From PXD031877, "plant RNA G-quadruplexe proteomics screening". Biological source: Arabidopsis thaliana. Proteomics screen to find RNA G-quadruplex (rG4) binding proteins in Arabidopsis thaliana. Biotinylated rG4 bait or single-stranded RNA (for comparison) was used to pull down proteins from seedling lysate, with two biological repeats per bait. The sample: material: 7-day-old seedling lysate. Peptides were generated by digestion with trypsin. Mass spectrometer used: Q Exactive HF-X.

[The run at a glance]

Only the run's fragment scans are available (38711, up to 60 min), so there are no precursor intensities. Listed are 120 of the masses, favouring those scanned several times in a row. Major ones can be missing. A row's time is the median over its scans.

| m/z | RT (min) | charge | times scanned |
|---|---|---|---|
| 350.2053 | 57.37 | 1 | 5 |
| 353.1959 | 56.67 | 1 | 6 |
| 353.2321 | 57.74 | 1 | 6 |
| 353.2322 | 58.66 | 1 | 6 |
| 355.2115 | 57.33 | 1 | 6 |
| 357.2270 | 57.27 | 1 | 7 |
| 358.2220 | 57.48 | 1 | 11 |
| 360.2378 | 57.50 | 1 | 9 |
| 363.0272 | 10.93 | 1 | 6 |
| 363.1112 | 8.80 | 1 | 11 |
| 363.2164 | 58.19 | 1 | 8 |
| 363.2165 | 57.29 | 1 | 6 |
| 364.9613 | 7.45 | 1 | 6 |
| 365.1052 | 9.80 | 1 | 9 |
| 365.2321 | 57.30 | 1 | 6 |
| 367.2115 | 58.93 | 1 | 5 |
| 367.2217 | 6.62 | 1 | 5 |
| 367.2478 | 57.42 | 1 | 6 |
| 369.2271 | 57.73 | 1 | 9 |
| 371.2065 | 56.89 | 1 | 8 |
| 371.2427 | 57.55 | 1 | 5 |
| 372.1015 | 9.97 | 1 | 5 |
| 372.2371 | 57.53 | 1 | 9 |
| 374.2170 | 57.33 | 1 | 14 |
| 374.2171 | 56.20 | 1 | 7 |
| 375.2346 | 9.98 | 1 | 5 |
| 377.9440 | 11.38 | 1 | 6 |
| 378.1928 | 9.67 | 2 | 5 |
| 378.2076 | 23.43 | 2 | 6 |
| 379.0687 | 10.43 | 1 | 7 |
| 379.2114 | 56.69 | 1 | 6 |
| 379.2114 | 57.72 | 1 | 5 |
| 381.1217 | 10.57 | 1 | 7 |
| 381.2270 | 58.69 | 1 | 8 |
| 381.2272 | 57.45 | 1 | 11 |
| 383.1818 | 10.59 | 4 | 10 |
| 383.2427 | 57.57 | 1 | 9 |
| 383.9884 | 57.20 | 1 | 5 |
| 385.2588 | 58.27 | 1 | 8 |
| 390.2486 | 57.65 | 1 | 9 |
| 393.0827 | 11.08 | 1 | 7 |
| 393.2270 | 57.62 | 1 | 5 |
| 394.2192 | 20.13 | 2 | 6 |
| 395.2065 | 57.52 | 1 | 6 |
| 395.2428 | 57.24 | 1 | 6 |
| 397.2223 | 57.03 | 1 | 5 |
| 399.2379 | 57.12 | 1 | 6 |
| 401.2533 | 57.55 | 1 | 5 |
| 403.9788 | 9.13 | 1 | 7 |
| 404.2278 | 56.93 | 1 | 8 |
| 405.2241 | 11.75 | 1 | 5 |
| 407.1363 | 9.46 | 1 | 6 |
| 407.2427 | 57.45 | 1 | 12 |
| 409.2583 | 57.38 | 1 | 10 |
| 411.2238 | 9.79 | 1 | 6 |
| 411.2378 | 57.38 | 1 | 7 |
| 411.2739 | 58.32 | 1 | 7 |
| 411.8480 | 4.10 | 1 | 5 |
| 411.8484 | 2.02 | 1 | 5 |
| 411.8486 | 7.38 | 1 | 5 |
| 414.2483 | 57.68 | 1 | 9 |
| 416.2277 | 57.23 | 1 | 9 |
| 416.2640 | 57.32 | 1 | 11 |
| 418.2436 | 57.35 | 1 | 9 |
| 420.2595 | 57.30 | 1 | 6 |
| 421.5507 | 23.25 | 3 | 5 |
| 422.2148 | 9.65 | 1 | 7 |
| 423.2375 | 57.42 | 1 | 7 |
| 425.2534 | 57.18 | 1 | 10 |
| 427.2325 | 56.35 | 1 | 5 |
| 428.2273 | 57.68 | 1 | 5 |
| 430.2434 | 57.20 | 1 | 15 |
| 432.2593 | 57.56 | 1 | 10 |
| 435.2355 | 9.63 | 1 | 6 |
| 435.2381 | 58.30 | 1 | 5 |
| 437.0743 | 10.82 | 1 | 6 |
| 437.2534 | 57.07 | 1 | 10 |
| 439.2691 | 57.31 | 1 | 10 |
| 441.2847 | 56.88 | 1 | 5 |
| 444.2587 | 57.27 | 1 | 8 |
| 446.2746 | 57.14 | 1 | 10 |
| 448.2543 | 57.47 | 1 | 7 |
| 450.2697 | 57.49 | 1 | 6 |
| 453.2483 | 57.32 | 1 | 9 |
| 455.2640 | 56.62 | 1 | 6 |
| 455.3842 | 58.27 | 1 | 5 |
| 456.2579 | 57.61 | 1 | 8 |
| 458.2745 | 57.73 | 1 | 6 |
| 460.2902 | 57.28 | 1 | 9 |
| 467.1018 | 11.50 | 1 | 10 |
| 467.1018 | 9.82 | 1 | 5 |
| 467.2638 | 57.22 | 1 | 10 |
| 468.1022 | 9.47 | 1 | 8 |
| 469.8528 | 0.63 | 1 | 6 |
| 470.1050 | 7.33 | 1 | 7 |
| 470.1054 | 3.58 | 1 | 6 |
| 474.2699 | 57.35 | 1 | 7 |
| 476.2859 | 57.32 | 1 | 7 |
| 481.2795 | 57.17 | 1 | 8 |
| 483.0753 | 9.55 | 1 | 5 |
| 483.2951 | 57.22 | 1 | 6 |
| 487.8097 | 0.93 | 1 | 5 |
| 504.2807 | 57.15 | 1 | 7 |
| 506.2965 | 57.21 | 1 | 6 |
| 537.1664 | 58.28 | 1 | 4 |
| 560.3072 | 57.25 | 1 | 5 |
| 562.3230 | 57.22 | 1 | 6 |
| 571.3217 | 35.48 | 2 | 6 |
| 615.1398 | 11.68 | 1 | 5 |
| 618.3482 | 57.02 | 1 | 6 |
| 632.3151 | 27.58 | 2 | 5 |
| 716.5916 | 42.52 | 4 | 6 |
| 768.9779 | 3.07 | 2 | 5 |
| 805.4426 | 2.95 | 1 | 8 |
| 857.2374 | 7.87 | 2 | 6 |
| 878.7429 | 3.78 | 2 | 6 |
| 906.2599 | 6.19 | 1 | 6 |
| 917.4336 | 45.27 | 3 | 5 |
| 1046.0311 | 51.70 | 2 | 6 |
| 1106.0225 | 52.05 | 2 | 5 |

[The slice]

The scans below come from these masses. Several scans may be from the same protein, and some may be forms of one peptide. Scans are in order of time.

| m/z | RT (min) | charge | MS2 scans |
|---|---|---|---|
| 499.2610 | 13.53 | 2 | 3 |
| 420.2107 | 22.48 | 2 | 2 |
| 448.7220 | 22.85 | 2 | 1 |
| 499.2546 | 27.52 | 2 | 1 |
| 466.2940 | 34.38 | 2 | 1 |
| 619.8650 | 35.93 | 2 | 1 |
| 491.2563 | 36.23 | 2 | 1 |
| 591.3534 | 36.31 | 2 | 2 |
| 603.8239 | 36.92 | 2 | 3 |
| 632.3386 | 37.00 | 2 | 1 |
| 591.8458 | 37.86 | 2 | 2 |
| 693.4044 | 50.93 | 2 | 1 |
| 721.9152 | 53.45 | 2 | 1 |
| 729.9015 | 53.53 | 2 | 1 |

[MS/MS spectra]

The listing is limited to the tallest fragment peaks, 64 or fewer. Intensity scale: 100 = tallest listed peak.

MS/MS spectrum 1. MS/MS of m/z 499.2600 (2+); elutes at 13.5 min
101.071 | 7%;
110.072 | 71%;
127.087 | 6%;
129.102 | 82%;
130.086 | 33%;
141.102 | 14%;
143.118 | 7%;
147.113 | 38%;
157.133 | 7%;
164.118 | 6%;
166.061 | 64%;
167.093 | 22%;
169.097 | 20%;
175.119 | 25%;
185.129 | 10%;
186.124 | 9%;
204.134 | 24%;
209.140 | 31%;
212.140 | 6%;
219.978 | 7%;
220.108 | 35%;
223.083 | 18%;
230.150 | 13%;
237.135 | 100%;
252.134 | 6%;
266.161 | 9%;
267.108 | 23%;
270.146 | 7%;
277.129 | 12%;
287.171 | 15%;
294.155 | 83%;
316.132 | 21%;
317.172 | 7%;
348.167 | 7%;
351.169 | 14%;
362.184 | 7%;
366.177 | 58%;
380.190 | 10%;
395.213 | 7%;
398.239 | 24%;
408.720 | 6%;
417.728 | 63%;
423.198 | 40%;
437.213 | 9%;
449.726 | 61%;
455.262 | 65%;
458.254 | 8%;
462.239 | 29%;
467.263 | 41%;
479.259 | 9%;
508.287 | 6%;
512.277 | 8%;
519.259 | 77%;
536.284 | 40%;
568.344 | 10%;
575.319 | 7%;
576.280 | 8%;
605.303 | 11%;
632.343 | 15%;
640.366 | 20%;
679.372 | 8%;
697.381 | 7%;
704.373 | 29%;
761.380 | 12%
Peak assignments: -
Top candidate: unassigned

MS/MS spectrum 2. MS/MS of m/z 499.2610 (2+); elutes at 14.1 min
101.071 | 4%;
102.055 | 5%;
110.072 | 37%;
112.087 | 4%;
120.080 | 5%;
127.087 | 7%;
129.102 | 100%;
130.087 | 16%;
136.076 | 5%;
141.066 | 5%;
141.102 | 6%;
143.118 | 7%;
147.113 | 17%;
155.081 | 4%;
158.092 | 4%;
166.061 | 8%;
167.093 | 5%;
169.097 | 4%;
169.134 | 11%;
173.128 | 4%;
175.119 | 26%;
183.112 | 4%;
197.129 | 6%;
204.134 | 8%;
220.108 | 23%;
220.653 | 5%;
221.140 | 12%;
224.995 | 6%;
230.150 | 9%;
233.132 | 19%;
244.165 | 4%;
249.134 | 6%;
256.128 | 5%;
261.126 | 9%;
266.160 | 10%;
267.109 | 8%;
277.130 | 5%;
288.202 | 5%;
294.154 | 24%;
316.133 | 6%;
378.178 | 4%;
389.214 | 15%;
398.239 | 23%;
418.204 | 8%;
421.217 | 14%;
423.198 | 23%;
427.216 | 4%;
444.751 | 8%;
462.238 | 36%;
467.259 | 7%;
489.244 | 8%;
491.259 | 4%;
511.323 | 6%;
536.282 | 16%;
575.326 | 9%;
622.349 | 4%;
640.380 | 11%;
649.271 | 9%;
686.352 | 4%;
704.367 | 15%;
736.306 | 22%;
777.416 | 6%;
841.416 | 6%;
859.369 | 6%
Peak assignments: y1+ = 147.113, y4+ = 462.238, y5+ = 575.326, y7+ = 841.416, y7++ = 421.217, b2+ = 294.154, b3+ = 423.198, b4+ = 536.282, b6+ = 704.367, y1-NH3+ = 130.087, y2-CH4SO+ = 230.150, y4-CH4SO+ = 398.239, y5-CH4SO+ = 511.323, y7-CH4SO++ = 389.214, b6-H2O+ = 686.352, a1+ = 129.102, a2+ = 266.160, precursor-CH4SO++ = 467.259, internal PA-CO = 141.102, internal PA = 169.097, internal HE = 267.109, internal PAM[Oxidation] = 316.133, imm E = 102.055, imm H = 110.072
Top candidate: [Carbamidomethyl]-VHEIPAM[Oxidation]K
Est. probability: 75%
Could also be: [Carbamidomethyl]-VHEIP[Oxidation]AMK (15%)

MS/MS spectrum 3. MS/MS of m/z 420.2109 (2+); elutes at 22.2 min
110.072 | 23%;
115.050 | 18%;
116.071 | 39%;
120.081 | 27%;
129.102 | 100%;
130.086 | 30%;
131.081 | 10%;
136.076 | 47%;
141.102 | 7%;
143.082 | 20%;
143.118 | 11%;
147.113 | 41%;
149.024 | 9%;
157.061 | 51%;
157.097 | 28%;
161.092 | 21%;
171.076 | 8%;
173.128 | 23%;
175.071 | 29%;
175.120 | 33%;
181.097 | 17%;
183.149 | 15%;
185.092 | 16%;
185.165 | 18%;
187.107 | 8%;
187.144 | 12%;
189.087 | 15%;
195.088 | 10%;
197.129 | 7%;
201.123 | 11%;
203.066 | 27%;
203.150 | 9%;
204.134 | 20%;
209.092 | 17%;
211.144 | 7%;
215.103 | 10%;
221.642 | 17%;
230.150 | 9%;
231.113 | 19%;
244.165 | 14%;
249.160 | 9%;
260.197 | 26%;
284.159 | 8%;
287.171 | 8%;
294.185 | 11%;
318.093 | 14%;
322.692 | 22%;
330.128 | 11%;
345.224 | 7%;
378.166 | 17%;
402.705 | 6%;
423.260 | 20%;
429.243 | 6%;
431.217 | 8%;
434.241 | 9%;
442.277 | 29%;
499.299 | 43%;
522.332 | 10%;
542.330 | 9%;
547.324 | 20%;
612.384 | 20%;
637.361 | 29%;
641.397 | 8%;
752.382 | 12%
Peak assignments: y1+ = 147.113, y2+ = 260.197, y3+ = 423.260, y4+ = 522.332, y5+ = 637.361, y6+ = 752.382, b2+ = 203.066, b3+ = 318.093, y1-H2O+ = 129.102, y1-NH3+ = 130.086, a2+ = 175.071, internal DDV = 330.128, internal DVY = 378.166, imm Y = 136.076
Top candidate: SDDVYLK
Est. probability: 99%

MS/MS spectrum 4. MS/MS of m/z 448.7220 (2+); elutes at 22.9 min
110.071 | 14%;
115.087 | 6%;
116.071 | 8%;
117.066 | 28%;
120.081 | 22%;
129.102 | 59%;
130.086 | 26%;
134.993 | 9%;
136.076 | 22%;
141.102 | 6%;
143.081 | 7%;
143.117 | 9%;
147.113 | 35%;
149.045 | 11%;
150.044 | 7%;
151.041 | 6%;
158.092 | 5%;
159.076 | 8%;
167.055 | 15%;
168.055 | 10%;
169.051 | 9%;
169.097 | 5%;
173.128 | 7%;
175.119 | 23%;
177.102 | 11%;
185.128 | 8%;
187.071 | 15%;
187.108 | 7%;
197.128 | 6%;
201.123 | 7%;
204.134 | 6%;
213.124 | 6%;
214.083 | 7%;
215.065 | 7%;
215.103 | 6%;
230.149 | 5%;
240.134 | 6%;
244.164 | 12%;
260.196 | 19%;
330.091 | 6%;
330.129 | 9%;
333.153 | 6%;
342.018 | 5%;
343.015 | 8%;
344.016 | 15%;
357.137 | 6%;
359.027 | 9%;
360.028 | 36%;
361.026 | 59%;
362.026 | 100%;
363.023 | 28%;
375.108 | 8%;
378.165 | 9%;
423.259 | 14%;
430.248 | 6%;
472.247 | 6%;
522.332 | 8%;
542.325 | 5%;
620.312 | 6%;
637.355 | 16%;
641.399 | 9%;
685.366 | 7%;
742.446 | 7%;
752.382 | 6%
Relative to scan 3, the neutral mass is about 57.02 Da heavier. Recurring here: scan 3's y1+, y2+, y3+, y4+, y5+ and y6+.
Peak assignments: y1+ = 147.113, y2+ = 260.196, y3+ = 423.259, y4+ = 522.332, y5+ = 637.355, y6+ = 752.382, y1-H2O+ = 129.102, y1-NH3+ = 130.086, a1+ = 117.066, internal DDV = 330.129, internal DVY = 378.165, imm Y = 136.076
Top candidate: [Carbamidomethyl]-SDDVYLK
Est. probability: 85%

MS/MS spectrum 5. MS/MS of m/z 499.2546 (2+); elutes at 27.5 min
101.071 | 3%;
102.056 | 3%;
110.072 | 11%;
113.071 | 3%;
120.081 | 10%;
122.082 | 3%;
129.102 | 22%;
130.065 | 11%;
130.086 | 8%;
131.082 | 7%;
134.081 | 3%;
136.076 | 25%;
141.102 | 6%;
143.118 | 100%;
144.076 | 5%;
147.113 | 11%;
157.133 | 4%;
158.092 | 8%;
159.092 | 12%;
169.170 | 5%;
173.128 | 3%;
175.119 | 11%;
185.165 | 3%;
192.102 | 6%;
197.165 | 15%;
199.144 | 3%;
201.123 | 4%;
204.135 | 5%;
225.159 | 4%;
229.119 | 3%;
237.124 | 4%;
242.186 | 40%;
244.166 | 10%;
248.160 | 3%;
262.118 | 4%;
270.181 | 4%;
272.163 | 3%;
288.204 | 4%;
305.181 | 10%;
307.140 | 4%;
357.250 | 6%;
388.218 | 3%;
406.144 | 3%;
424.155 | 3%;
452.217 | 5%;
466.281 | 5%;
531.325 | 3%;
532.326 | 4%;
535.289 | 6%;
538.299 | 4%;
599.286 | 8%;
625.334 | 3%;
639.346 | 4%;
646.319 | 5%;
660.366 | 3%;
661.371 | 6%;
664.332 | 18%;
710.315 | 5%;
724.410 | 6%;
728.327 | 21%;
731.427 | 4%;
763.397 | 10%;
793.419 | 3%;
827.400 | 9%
Peak assignments: y1+ = 147.113, y2+ = 204.135, y3+ = 305.181, y4+ = 452.217, y5+ = 599.286, y6+ = 728.327, y7+ = 827.400, b2+ = 270.181, y1-H2O+ = 129.102, y1-NH3+ = 130.086, y4-CH4SO+ = 388.218, y5-CH4SO+ = 535.289, y6-CH4SO+ = 664.332, y6-H2O+ = 710.315, y7-CH4SO+ = 763.397, a1+ = 143.118, a2+ = 242.186, internal VE-CO = 201.123, internal VE = 229.119, internal EFM[Oxidation]-H2O = 406.144, internal EFM[Oxidation] = 424.155, imm E = 102.056, imm F = 120.081
Top candidate: [Carbamidomethyl]-LVEFM[Oxidation]TGK
Est. probability: 90%

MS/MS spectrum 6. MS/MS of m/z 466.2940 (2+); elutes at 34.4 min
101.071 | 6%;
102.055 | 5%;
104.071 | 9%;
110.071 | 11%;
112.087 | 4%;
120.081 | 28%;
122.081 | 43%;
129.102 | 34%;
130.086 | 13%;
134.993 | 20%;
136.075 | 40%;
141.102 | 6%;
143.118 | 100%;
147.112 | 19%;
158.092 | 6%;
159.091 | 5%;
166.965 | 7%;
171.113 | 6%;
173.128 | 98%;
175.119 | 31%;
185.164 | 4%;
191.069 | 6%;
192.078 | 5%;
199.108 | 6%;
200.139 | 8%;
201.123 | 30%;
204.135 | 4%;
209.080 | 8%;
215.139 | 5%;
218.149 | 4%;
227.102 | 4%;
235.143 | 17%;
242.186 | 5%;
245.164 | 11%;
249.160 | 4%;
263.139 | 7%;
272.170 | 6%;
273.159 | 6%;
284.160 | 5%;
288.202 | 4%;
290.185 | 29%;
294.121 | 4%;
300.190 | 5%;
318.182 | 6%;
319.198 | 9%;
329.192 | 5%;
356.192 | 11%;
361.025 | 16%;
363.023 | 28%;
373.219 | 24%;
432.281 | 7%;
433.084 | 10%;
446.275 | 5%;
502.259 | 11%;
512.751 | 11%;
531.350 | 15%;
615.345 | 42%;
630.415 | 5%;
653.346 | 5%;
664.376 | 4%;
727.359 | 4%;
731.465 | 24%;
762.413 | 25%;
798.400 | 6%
Peak assignments: y1+ = 147.112, y2+ = 218.149, y3+ = 319.198, y4+ = 432.281, y5+ = 531.350, y6+ = 630.415, y7+ = 731.465, b2+ = 201.123, y1-H2O+ = 129.102, y1-NH3+ = 130.086, y2-H2O+ = 200.139, b3-H2O+ = 284.160, a2+ = 173.128, internal TVV = 300.190
Top candidate: SITVVLTAK
Est. probability: 99%

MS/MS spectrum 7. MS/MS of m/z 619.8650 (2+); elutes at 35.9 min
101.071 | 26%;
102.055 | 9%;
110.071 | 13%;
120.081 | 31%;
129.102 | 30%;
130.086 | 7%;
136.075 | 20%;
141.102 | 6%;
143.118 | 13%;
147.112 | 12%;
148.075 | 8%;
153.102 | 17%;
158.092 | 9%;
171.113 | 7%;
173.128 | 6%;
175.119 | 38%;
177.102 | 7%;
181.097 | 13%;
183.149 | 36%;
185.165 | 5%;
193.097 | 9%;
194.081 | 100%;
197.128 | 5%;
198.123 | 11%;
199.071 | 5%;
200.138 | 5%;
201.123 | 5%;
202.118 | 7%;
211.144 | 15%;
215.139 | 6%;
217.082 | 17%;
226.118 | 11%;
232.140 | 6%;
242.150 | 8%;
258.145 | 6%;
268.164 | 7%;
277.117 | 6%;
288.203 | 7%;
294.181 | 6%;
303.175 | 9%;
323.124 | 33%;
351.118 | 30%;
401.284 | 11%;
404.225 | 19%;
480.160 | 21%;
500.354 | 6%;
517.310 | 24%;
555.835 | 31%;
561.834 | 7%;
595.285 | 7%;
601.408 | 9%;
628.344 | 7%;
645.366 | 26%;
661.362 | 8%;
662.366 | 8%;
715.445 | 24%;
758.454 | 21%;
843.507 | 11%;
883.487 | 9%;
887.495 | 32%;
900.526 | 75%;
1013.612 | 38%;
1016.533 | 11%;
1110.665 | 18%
Peak assignments: y1+ = 175.119, y2+ = 288.203, y3+ = 401.284, y4+ = 500.354, y5+ = 601.408, y6+ = 715.445, y7+ = 843.507, y8+ = 900.526, y9+ = 1013.612, y10+ = 1110.665, y10++ = 555.835, b2+ = 226.118, y1-NH3+ = 158.092, a1+ = 101.071, a2+ = 198.123, internal PLG = 268.164
Top candidate: [Carbamidomethyl]-APLGQNTVLLR
Est. probability: 85%

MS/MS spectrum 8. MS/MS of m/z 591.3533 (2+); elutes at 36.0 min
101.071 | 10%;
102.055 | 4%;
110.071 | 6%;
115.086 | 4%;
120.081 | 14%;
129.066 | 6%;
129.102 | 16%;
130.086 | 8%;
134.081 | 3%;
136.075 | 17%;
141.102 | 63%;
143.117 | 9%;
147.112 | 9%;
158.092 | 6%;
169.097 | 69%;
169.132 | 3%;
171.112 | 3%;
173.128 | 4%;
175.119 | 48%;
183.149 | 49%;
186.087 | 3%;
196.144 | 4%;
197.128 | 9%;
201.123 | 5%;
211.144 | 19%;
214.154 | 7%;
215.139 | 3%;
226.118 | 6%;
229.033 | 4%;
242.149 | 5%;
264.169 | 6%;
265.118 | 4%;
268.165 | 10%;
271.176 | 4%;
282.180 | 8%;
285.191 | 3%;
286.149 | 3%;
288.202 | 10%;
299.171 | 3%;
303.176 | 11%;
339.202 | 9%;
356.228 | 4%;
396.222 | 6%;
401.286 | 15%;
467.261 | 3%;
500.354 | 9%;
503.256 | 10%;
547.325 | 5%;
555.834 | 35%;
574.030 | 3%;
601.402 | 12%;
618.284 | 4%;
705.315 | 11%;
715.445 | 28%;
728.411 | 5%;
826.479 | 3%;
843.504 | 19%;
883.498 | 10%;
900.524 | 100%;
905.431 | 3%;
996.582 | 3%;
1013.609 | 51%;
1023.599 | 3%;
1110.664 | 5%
Against scan 7, the neutral mass is about 57.02 Da lighter. Recurring here: scan 7's y4+, y5+, y6+, y7+, y8+, y9+, y10+ and y10++. Shifted by that mass: that scan's b2+ to 169.097.
Peak assignments: y1+ = 175.119, y2+ = 288.202, y3+ = 401.286, y4+ = 500.354, y5+ = 601.402, y6+ = 715.445, y7+ = 843.504, y8+ = 900.524, y9+ = 1013.609, y10+ = 1110.664, y10++ = 555.834, b2+ = 169.097, b3+ = 282.180, b4+ = 339.202, b5+ = 467.261, y1-NH3+ = 158.092, y2-NH3+ = 271.176, y7-NH3+ = 826.479, y8-NH3+ = 883.498, y9-NH3+ = 996.582, y10-NH3++ = 547.325, b3-H2O+ = 264.169, a2+ = 141.102, internal LG-CO = 143.117, internal LG = 171.112, internal TV-CO = 173.128, internal PL-CO = 183.149, internal GQ = 186.087, internal TV = 201.123, internal PL = 211.144, internal PLG = 268.165, internal LGQ = 299.171, internal PLGQ = 396.222, imm Q = 101.071
Top candidate: APLGQNTVLLR
Est. probability: 99%

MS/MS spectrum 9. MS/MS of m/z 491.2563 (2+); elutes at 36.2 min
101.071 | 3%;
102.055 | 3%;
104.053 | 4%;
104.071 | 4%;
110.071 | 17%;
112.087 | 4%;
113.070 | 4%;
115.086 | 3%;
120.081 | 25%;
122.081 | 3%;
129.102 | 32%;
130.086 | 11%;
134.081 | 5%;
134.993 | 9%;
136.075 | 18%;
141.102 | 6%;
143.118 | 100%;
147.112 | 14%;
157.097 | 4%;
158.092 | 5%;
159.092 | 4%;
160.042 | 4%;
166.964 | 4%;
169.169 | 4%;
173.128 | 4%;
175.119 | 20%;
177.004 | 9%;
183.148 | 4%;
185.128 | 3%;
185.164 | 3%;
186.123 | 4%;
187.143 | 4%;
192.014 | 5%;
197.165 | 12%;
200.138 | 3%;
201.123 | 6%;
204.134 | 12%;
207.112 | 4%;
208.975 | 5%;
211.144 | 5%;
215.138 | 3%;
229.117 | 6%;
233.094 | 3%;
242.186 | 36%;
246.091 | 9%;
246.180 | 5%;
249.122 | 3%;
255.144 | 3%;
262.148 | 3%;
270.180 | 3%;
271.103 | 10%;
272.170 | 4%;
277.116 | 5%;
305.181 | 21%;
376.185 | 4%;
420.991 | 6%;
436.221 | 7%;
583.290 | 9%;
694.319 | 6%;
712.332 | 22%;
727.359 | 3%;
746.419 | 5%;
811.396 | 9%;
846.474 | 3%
Against scan 5, this peptide measures about 16.00 Da lighter. The peaks in common include that scan's b2+, y1+, y2+ and y3+. Moved by the same mass: that scan's y4+ to 436.221, y5+ to 583.290, y6+ to 712.332, y7+ to 811.396.
Peak assignments: y1+ = 147.112, y2+ = 204.134, y3+ = 305.181, y4+ = 436.221, y5+ = 583.290, y6+ = 712.332, y7+ = 811.396, b2+ = 270.180, y1-H2O+ = 129.102, y1-NH3+ = 130.086, y2-H2O+ = 186.123, y6-H2O+ = 694.319, a1+ = 143.118, a2+ = 242.186, internal VE-CO = 201.123, internal VE = 229.117, internal MT = 233.094, internal EF-CO = 249.122, internal EF = 277.116, internal VEF = 376.185, imm E = 102.055, imm M = 104.053, imm F = 120.081
Top candidate: [Carbamidomethyl]-LVEFMTGK
Est. probability: 90%

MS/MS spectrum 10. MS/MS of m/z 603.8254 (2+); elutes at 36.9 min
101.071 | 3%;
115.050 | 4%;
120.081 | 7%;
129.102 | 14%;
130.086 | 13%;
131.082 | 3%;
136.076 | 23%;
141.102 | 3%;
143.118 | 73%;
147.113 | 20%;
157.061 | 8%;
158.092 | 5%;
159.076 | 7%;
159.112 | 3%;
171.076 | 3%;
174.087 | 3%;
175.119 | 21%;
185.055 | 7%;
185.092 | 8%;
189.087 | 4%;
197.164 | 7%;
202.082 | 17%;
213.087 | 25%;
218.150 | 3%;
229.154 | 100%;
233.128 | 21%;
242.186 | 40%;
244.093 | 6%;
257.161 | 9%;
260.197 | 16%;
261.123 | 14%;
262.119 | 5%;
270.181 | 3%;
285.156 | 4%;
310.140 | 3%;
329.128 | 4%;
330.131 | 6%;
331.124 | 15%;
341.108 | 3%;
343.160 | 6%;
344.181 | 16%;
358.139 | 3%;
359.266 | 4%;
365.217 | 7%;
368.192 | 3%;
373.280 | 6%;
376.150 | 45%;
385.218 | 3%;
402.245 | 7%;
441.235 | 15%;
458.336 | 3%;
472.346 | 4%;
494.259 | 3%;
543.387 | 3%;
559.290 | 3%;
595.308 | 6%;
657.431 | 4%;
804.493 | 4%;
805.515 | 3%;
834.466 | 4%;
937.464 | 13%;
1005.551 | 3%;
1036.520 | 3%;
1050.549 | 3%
Peak assignments: y1+ = 147.113, y2+ = 260.197, y3+ = 373.280, y4+ = 472.346, y5+ = 543.387, y6+ = 657.431, y7+ = 804.493, b2+ = 202.082, y1-H2O+ = 129.102, y1-NH3+ = 130.086, y2-H2O+ = 242.186, b2-NH3+ = 185.055, a2+ = 174.087, a3+ = 261.123, precursor-NH3++ = 595.308, imm F = 120.081
Top candidate: SNSNFNAVILK
Est. probability: 99%

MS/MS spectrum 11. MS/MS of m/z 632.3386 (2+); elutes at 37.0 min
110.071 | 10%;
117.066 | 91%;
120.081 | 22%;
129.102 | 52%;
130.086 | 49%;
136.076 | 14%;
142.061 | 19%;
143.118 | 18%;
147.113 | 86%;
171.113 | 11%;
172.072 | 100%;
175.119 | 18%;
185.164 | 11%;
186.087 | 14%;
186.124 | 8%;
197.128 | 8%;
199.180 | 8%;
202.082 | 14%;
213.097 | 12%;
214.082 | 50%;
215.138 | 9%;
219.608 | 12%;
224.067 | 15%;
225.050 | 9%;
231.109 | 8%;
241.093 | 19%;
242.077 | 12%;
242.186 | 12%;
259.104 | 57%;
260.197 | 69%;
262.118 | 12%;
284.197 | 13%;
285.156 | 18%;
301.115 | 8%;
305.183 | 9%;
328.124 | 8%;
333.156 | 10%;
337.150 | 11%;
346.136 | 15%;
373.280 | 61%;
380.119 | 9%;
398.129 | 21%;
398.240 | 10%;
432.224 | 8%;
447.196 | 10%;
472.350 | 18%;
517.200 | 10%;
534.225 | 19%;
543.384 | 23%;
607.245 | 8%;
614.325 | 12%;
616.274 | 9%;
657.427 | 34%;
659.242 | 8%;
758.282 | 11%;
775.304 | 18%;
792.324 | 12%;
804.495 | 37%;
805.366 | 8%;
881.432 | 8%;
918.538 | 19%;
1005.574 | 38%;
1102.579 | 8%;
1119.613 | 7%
Against scan 10, this peptide measures about 57.03 Da heavier. Recurring here: scan 10's y1+, y2+, y3+, y4+, y5+, y6+ and y7+. Shifted by that mass: that scan's b2+ to 259.104.
Peak assignments: y1+ = 147.113, y2+ = 260.197, y3+ = 373.280, y4+ = 472.350, y5+ = 543.384, y6+ = 657.427, y7+ = 804.495, y8+ = 918.538, y9+ = 1005.574, y10+ = 1119.613, b2+ = 259.104, b3+ = 346.136, b5+ = 607.245, b7+ = 792.324, y1-H2O+ = 129.102, y1-NH3+ = 130.086, y2-H2O+ = 242.186, y10-NH3+ = 1102.579, b2-H2O+ = 241.093, b2-NH3+ = 242.077, b3-H2O+ = 328.124, b7-NH3+ = 775.304, a1+ = 117.066, a2+ = 231.109, internal AV-CO = 143.118, internal AV = 171.113, internal NA = 186.087, internal NS = 202.082, internal NF = 262.118, internal AVI = 284.197, internal NAV = 285.156, internal FNA = 333.156, internal NAVI = 398.240, internal FNAV = 432.224, internal NFNA = 447.196, imm F = 120.081
Top candidate: [Carbamidomethyl]-SNSNFNAVILK
Est. probability: 80%

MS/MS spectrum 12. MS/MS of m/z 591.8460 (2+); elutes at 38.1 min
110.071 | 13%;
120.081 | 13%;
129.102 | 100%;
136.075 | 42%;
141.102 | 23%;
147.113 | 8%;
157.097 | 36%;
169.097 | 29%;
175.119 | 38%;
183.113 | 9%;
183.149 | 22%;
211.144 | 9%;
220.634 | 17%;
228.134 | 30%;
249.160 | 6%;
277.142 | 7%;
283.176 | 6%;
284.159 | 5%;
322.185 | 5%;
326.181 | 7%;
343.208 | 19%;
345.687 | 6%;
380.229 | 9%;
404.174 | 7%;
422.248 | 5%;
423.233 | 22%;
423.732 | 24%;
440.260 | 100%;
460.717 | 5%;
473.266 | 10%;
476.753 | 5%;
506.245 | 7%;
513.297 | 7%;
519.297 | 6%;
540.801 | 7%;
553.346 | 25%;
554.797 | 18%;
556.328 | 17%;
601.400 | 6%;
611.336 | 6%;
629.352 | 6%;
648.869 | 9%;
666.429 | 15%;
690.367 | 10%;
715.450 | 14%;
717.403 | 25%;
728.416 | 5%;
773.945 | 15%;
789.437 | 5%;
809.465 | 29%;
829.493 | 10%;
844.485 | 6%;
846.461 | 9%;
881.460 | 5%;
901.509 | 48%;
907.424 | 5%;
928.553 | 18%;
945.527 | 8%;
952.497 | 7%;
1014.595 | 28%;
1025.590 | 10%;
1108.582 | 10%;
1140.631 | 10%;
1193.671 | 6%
Compared with scan 8, the neutral mass is about 0.99 Da heavier. Recurring here: that scan's b2+, y1+, y5+ and y6+. Moved by the same mass, divided by the ion's charge: that scan's y7+ to 844.485, y8+ to 901.509, y9+ to 1014.595, y10++ to 556.328.
Peak assignments: y1+ = 175.119, y5+ = 601.400, y6+ = 715.450, y7+ = 844.485, y8+ = 901.509, y9+ = 1014.595, y10++ = 556.328, b2+ = 169.097, a2+ = 141.102
Top candidate: APLGQ[Deamidated]NTVLLR
Est. probability: 95%

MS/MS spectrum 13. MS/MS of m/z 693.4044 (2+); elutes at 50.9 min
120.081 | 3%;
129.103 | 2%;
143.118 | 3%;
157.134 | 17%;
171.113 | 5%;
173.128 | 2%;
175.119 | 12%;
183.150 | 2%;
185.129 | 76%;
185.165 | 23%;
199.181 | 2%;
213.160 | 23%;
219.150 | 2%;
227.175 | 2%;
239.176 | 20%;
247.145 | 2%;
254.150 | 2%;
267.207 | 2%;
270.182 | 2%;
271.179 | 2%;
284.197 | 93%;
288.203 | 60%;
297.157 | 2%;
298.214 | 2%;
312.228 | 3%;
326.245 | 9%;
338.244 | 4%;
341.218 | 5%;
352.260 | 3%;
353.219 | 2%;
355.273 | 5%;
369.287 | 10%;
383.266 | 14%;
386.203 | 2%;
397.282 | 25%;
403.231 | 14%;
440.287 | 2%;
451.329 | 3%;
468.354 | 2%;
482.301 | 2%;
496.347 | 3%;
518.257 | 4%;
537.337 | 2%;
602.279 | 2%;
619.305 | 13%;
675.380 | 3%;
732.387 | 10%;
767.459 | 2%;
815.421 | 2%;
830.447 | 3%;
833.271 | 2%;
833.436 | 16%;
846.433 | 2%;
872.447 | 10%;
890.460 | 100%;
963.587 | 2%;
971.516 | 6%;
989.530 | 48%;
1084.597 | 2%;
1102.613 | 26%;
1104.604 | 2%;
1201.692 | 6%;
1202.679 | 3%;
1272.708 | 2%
Peak assignments: y1+ = 175.119, y2+ = 288.203, y3+ = 403.231, y4+ = 518.257, y5+ = 619.305, y6+ = 732.387, y7+ = 833.436, y8+ = 890.460, y9+ = 989.530, y10+ = 1102.613, y11+ = 1201.692, y12+ = 1272.708, b2+ = 185.129, b3+ = 284.197, b4+ = 397.282, b5+ = 496.347, y2-NH3+ = 271.179, y3-NH3+ = 386.203, y5-NH3+ = 602.279, y7-H2O+ = 815.421, y8-H2O+ = 872.447, y9-H2O+ = 971.516, y10-H2O+ = 1084.597, a2+ = 157.134, a4+ = 369.287, a5+ = 468.354, internal AV-CO = 143.118, internal AV = 171.113, internal VL-CO = 185.165, internal VL = 213.160, internal LVG = 270.182, internal VLV = 312.228, internal AVLV = 383.266
Top candidate: IAVLVGTITDDLR
Est. probability: 99%

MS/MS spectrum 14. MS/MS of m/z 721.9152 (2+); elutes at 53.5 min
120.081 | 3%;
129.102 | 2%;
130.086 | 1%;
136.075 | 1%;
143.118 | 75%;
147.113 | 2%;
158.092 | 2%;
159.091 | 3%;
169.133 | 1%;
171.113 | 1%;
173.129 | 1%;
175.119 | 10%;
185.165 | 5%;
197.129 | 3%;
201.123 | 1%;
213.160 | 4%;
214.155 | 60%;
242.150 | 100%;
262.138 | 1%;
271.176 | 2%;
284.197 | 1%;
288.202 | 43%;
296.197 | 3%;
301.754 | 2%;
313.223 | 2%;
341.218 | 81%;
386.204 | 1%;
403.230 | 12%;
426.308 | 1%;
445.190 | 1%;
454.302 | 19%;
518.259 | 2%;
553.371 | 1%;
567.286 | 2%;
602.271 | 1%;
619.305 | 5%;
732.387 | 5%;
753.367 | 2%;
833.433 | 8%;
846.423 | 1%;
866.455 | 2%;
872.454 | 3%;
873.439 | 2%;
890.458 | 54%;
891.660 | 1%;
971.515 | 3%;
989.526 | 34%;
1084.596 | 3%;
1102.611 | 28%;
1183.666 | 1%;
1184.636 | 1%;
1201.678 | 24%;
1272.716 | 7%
Against scan 13, this peptide measures about 57.02 Da heavier. Recurring here: that scan's y5+, y6+, y7+, y8+, y9+, y10+, y11+ and y12+. Shifted by that mass: that scan's b2+ to 242.150, b3+ to 341.218, b4+ to 454.302, b5+ to 553.371.
Peak assignments: y1+ = 175.119, y2+ = 288.202, y3+ = 403.230, y4+ = 518.259, y5+ = 619.305, y6+ = 732.387, y7+ = 833.433, y8+ = 890.458, y9+ = 989.526, y10+ = 1102.611, y11+ = 1201.678, y12+ = 1272.716, b1+ = 171.113, b2+ = 242.150, b3+ = 341.218, b4+ = 454.302, b5+ = 553.371, y1-NH3+ = 158.092, y2-NH3+ = 271.176, y3-NH3+ = 386.204, y8-H2O+ = 872.454, y8-NH3+ = 873.439, y9-H2O+ = 971.515, y10-H2O+ = 1084.596, y11-H2O+ = 1183.666, a1+ = 143.118, a2+ = 214.155, a3+ = 313.223, a4+ = 426.308, internal VL-CO = 185.165, internal VL = 213.160, internal AVL = 284.197, internal ITDD = 445.190
Top candidate: [Carbamidomethyl]-IAVLVGTITDDLR
Est. probability: 90%

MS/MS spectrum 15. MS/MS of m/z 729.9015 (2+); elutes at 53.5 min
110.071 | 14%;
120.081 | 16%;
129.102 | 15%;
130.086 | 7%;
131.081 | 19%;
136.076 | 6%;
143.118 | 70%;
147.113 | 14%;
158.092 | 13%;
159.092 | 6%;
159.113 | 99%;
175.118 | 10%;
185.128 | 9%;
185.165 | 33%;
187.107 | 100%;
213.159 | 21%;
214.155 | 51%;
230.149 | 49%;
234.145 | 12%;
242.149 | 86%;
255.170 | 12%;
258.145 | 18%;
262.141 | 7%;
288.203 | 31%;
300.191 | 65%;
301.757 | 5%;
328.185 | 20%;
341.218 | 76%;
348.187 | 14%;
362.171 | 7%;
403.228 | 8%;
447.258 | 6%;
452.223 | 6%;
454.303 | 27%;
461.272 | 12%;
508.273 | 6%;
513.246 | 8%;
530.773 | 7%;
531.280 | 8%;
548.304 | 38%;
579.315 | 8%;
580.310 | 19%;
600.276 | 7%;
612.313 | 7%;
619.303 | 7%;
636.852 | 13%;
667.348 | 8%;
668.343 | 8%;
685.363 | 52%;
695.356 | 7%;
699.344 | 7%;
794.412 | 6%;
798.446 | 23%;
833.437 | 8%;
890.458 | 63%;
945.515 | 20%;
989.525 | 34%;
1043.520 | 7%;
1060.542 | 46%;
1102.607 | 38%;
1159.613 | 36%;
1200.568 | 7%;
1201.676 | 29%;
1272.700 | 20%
Peak assignments: y1+ = 147.113, y2+ = 234.145, y3+ = 348.187, y4+ = 461.272, y5+ = 548.304, y6+ = 685.363, y7+ = 798.446, y8+ = 945.515, y9+ = 1060.542, y9++ = 530.773, y10+ = 1159.613, y10++ = 580.310, y11+ = 1272.700, y11++ = 636.852, b2+ = 187.107, b3+ = 300.191, y1-H2O+ = 129.102, y1-NH3+ = 130.086, y5-NH3+ = 531.280, y6-H2O+ = 667.348, y9-NH3+ = 1043.520, a2+ = 159.113, internal VI-CO = 185.165, internal VI = 213.159, internal IVD = 328.185, internal VDF = 362.171, internal HSLN = 452.223, internal DFIH = 513.246, imm H = 110.071, imm F = 120.081
Top candidate: SVIVDFIHSLNSK
Est. probability: 99%

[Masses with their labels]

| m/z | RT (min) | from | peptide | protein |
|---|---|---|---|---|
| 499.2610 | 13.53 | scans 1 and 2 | [Carbamidomethyl]-VHEIPAM[Oxidation]K (site uncertain) | RPL18C (or a close relative) |
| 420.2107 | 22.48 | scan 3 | SDDVYLK | RPL18C (or a close relative) |
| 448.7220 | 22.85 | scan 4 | [Carbamidomethyl]-SDDVYLK | RPL18C (or a close relative) |
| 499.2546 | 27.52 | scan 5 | [Carbamidomethyl]-LVEFM[Oxidation]TGK | RPL18C (or a close relative) |
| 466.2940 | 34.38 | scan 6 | SITVVLTAK | EXL2 (or a close relative) |
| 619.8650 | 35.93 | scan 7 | [Carbamidomethyl]-APLGQNTVLLR | RPL18C (or a close relative) |
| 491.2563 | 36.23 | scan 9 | [Carbamidomethyl]-LVEFMTGK | RPL18C (or a close relative) |
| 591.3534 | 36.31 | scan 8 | APLGQNTVLLR | RPL18C (or a close relative) |
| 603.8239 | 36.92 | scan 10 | SNSNFNAVILK | RPL18C |
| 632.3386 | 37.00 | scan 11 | [Carbamidomethyl]-SNSNFNAVILK (uncertain) | RPL18C, if the peptide is right |
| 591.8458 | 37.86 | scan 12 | APLGQ[Deamidated]NTVLLR | RPL18C (or a close relative) |
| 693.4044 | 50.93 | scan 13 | IAVLVGTITDDLR | RPL18C (or a close relative) |
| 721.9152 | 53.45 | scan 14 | [Carbamidomethyl]-IAVLVGTITDDLR | RPL18C (or a close relative) |
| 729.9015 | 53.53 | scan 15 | SVIVDFIHSLNSK | EXL2 |

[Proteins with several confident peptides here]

- Scans 2, 3, 4, 5, 7, 8, 9, 10, 12, 13 and 14: 6 peptides of Large ribosomal subunit protein eL18x (RPL18C, Q940B0). These scans cover residues 21-27, 40-50, 67-74, 78-98 and 129-139 of its 187 residues. 5 of the peptides could also come from a close relative. Scan 11 may belong here too.
- Scans 6 and 15: 2 peptides of Protein EXORDIUM-like 2 (EXL2, Q9FE06). These scans cover residues 61-73 and 136-144 of its 305 residues. 1 of the peptides could also come from a close relative.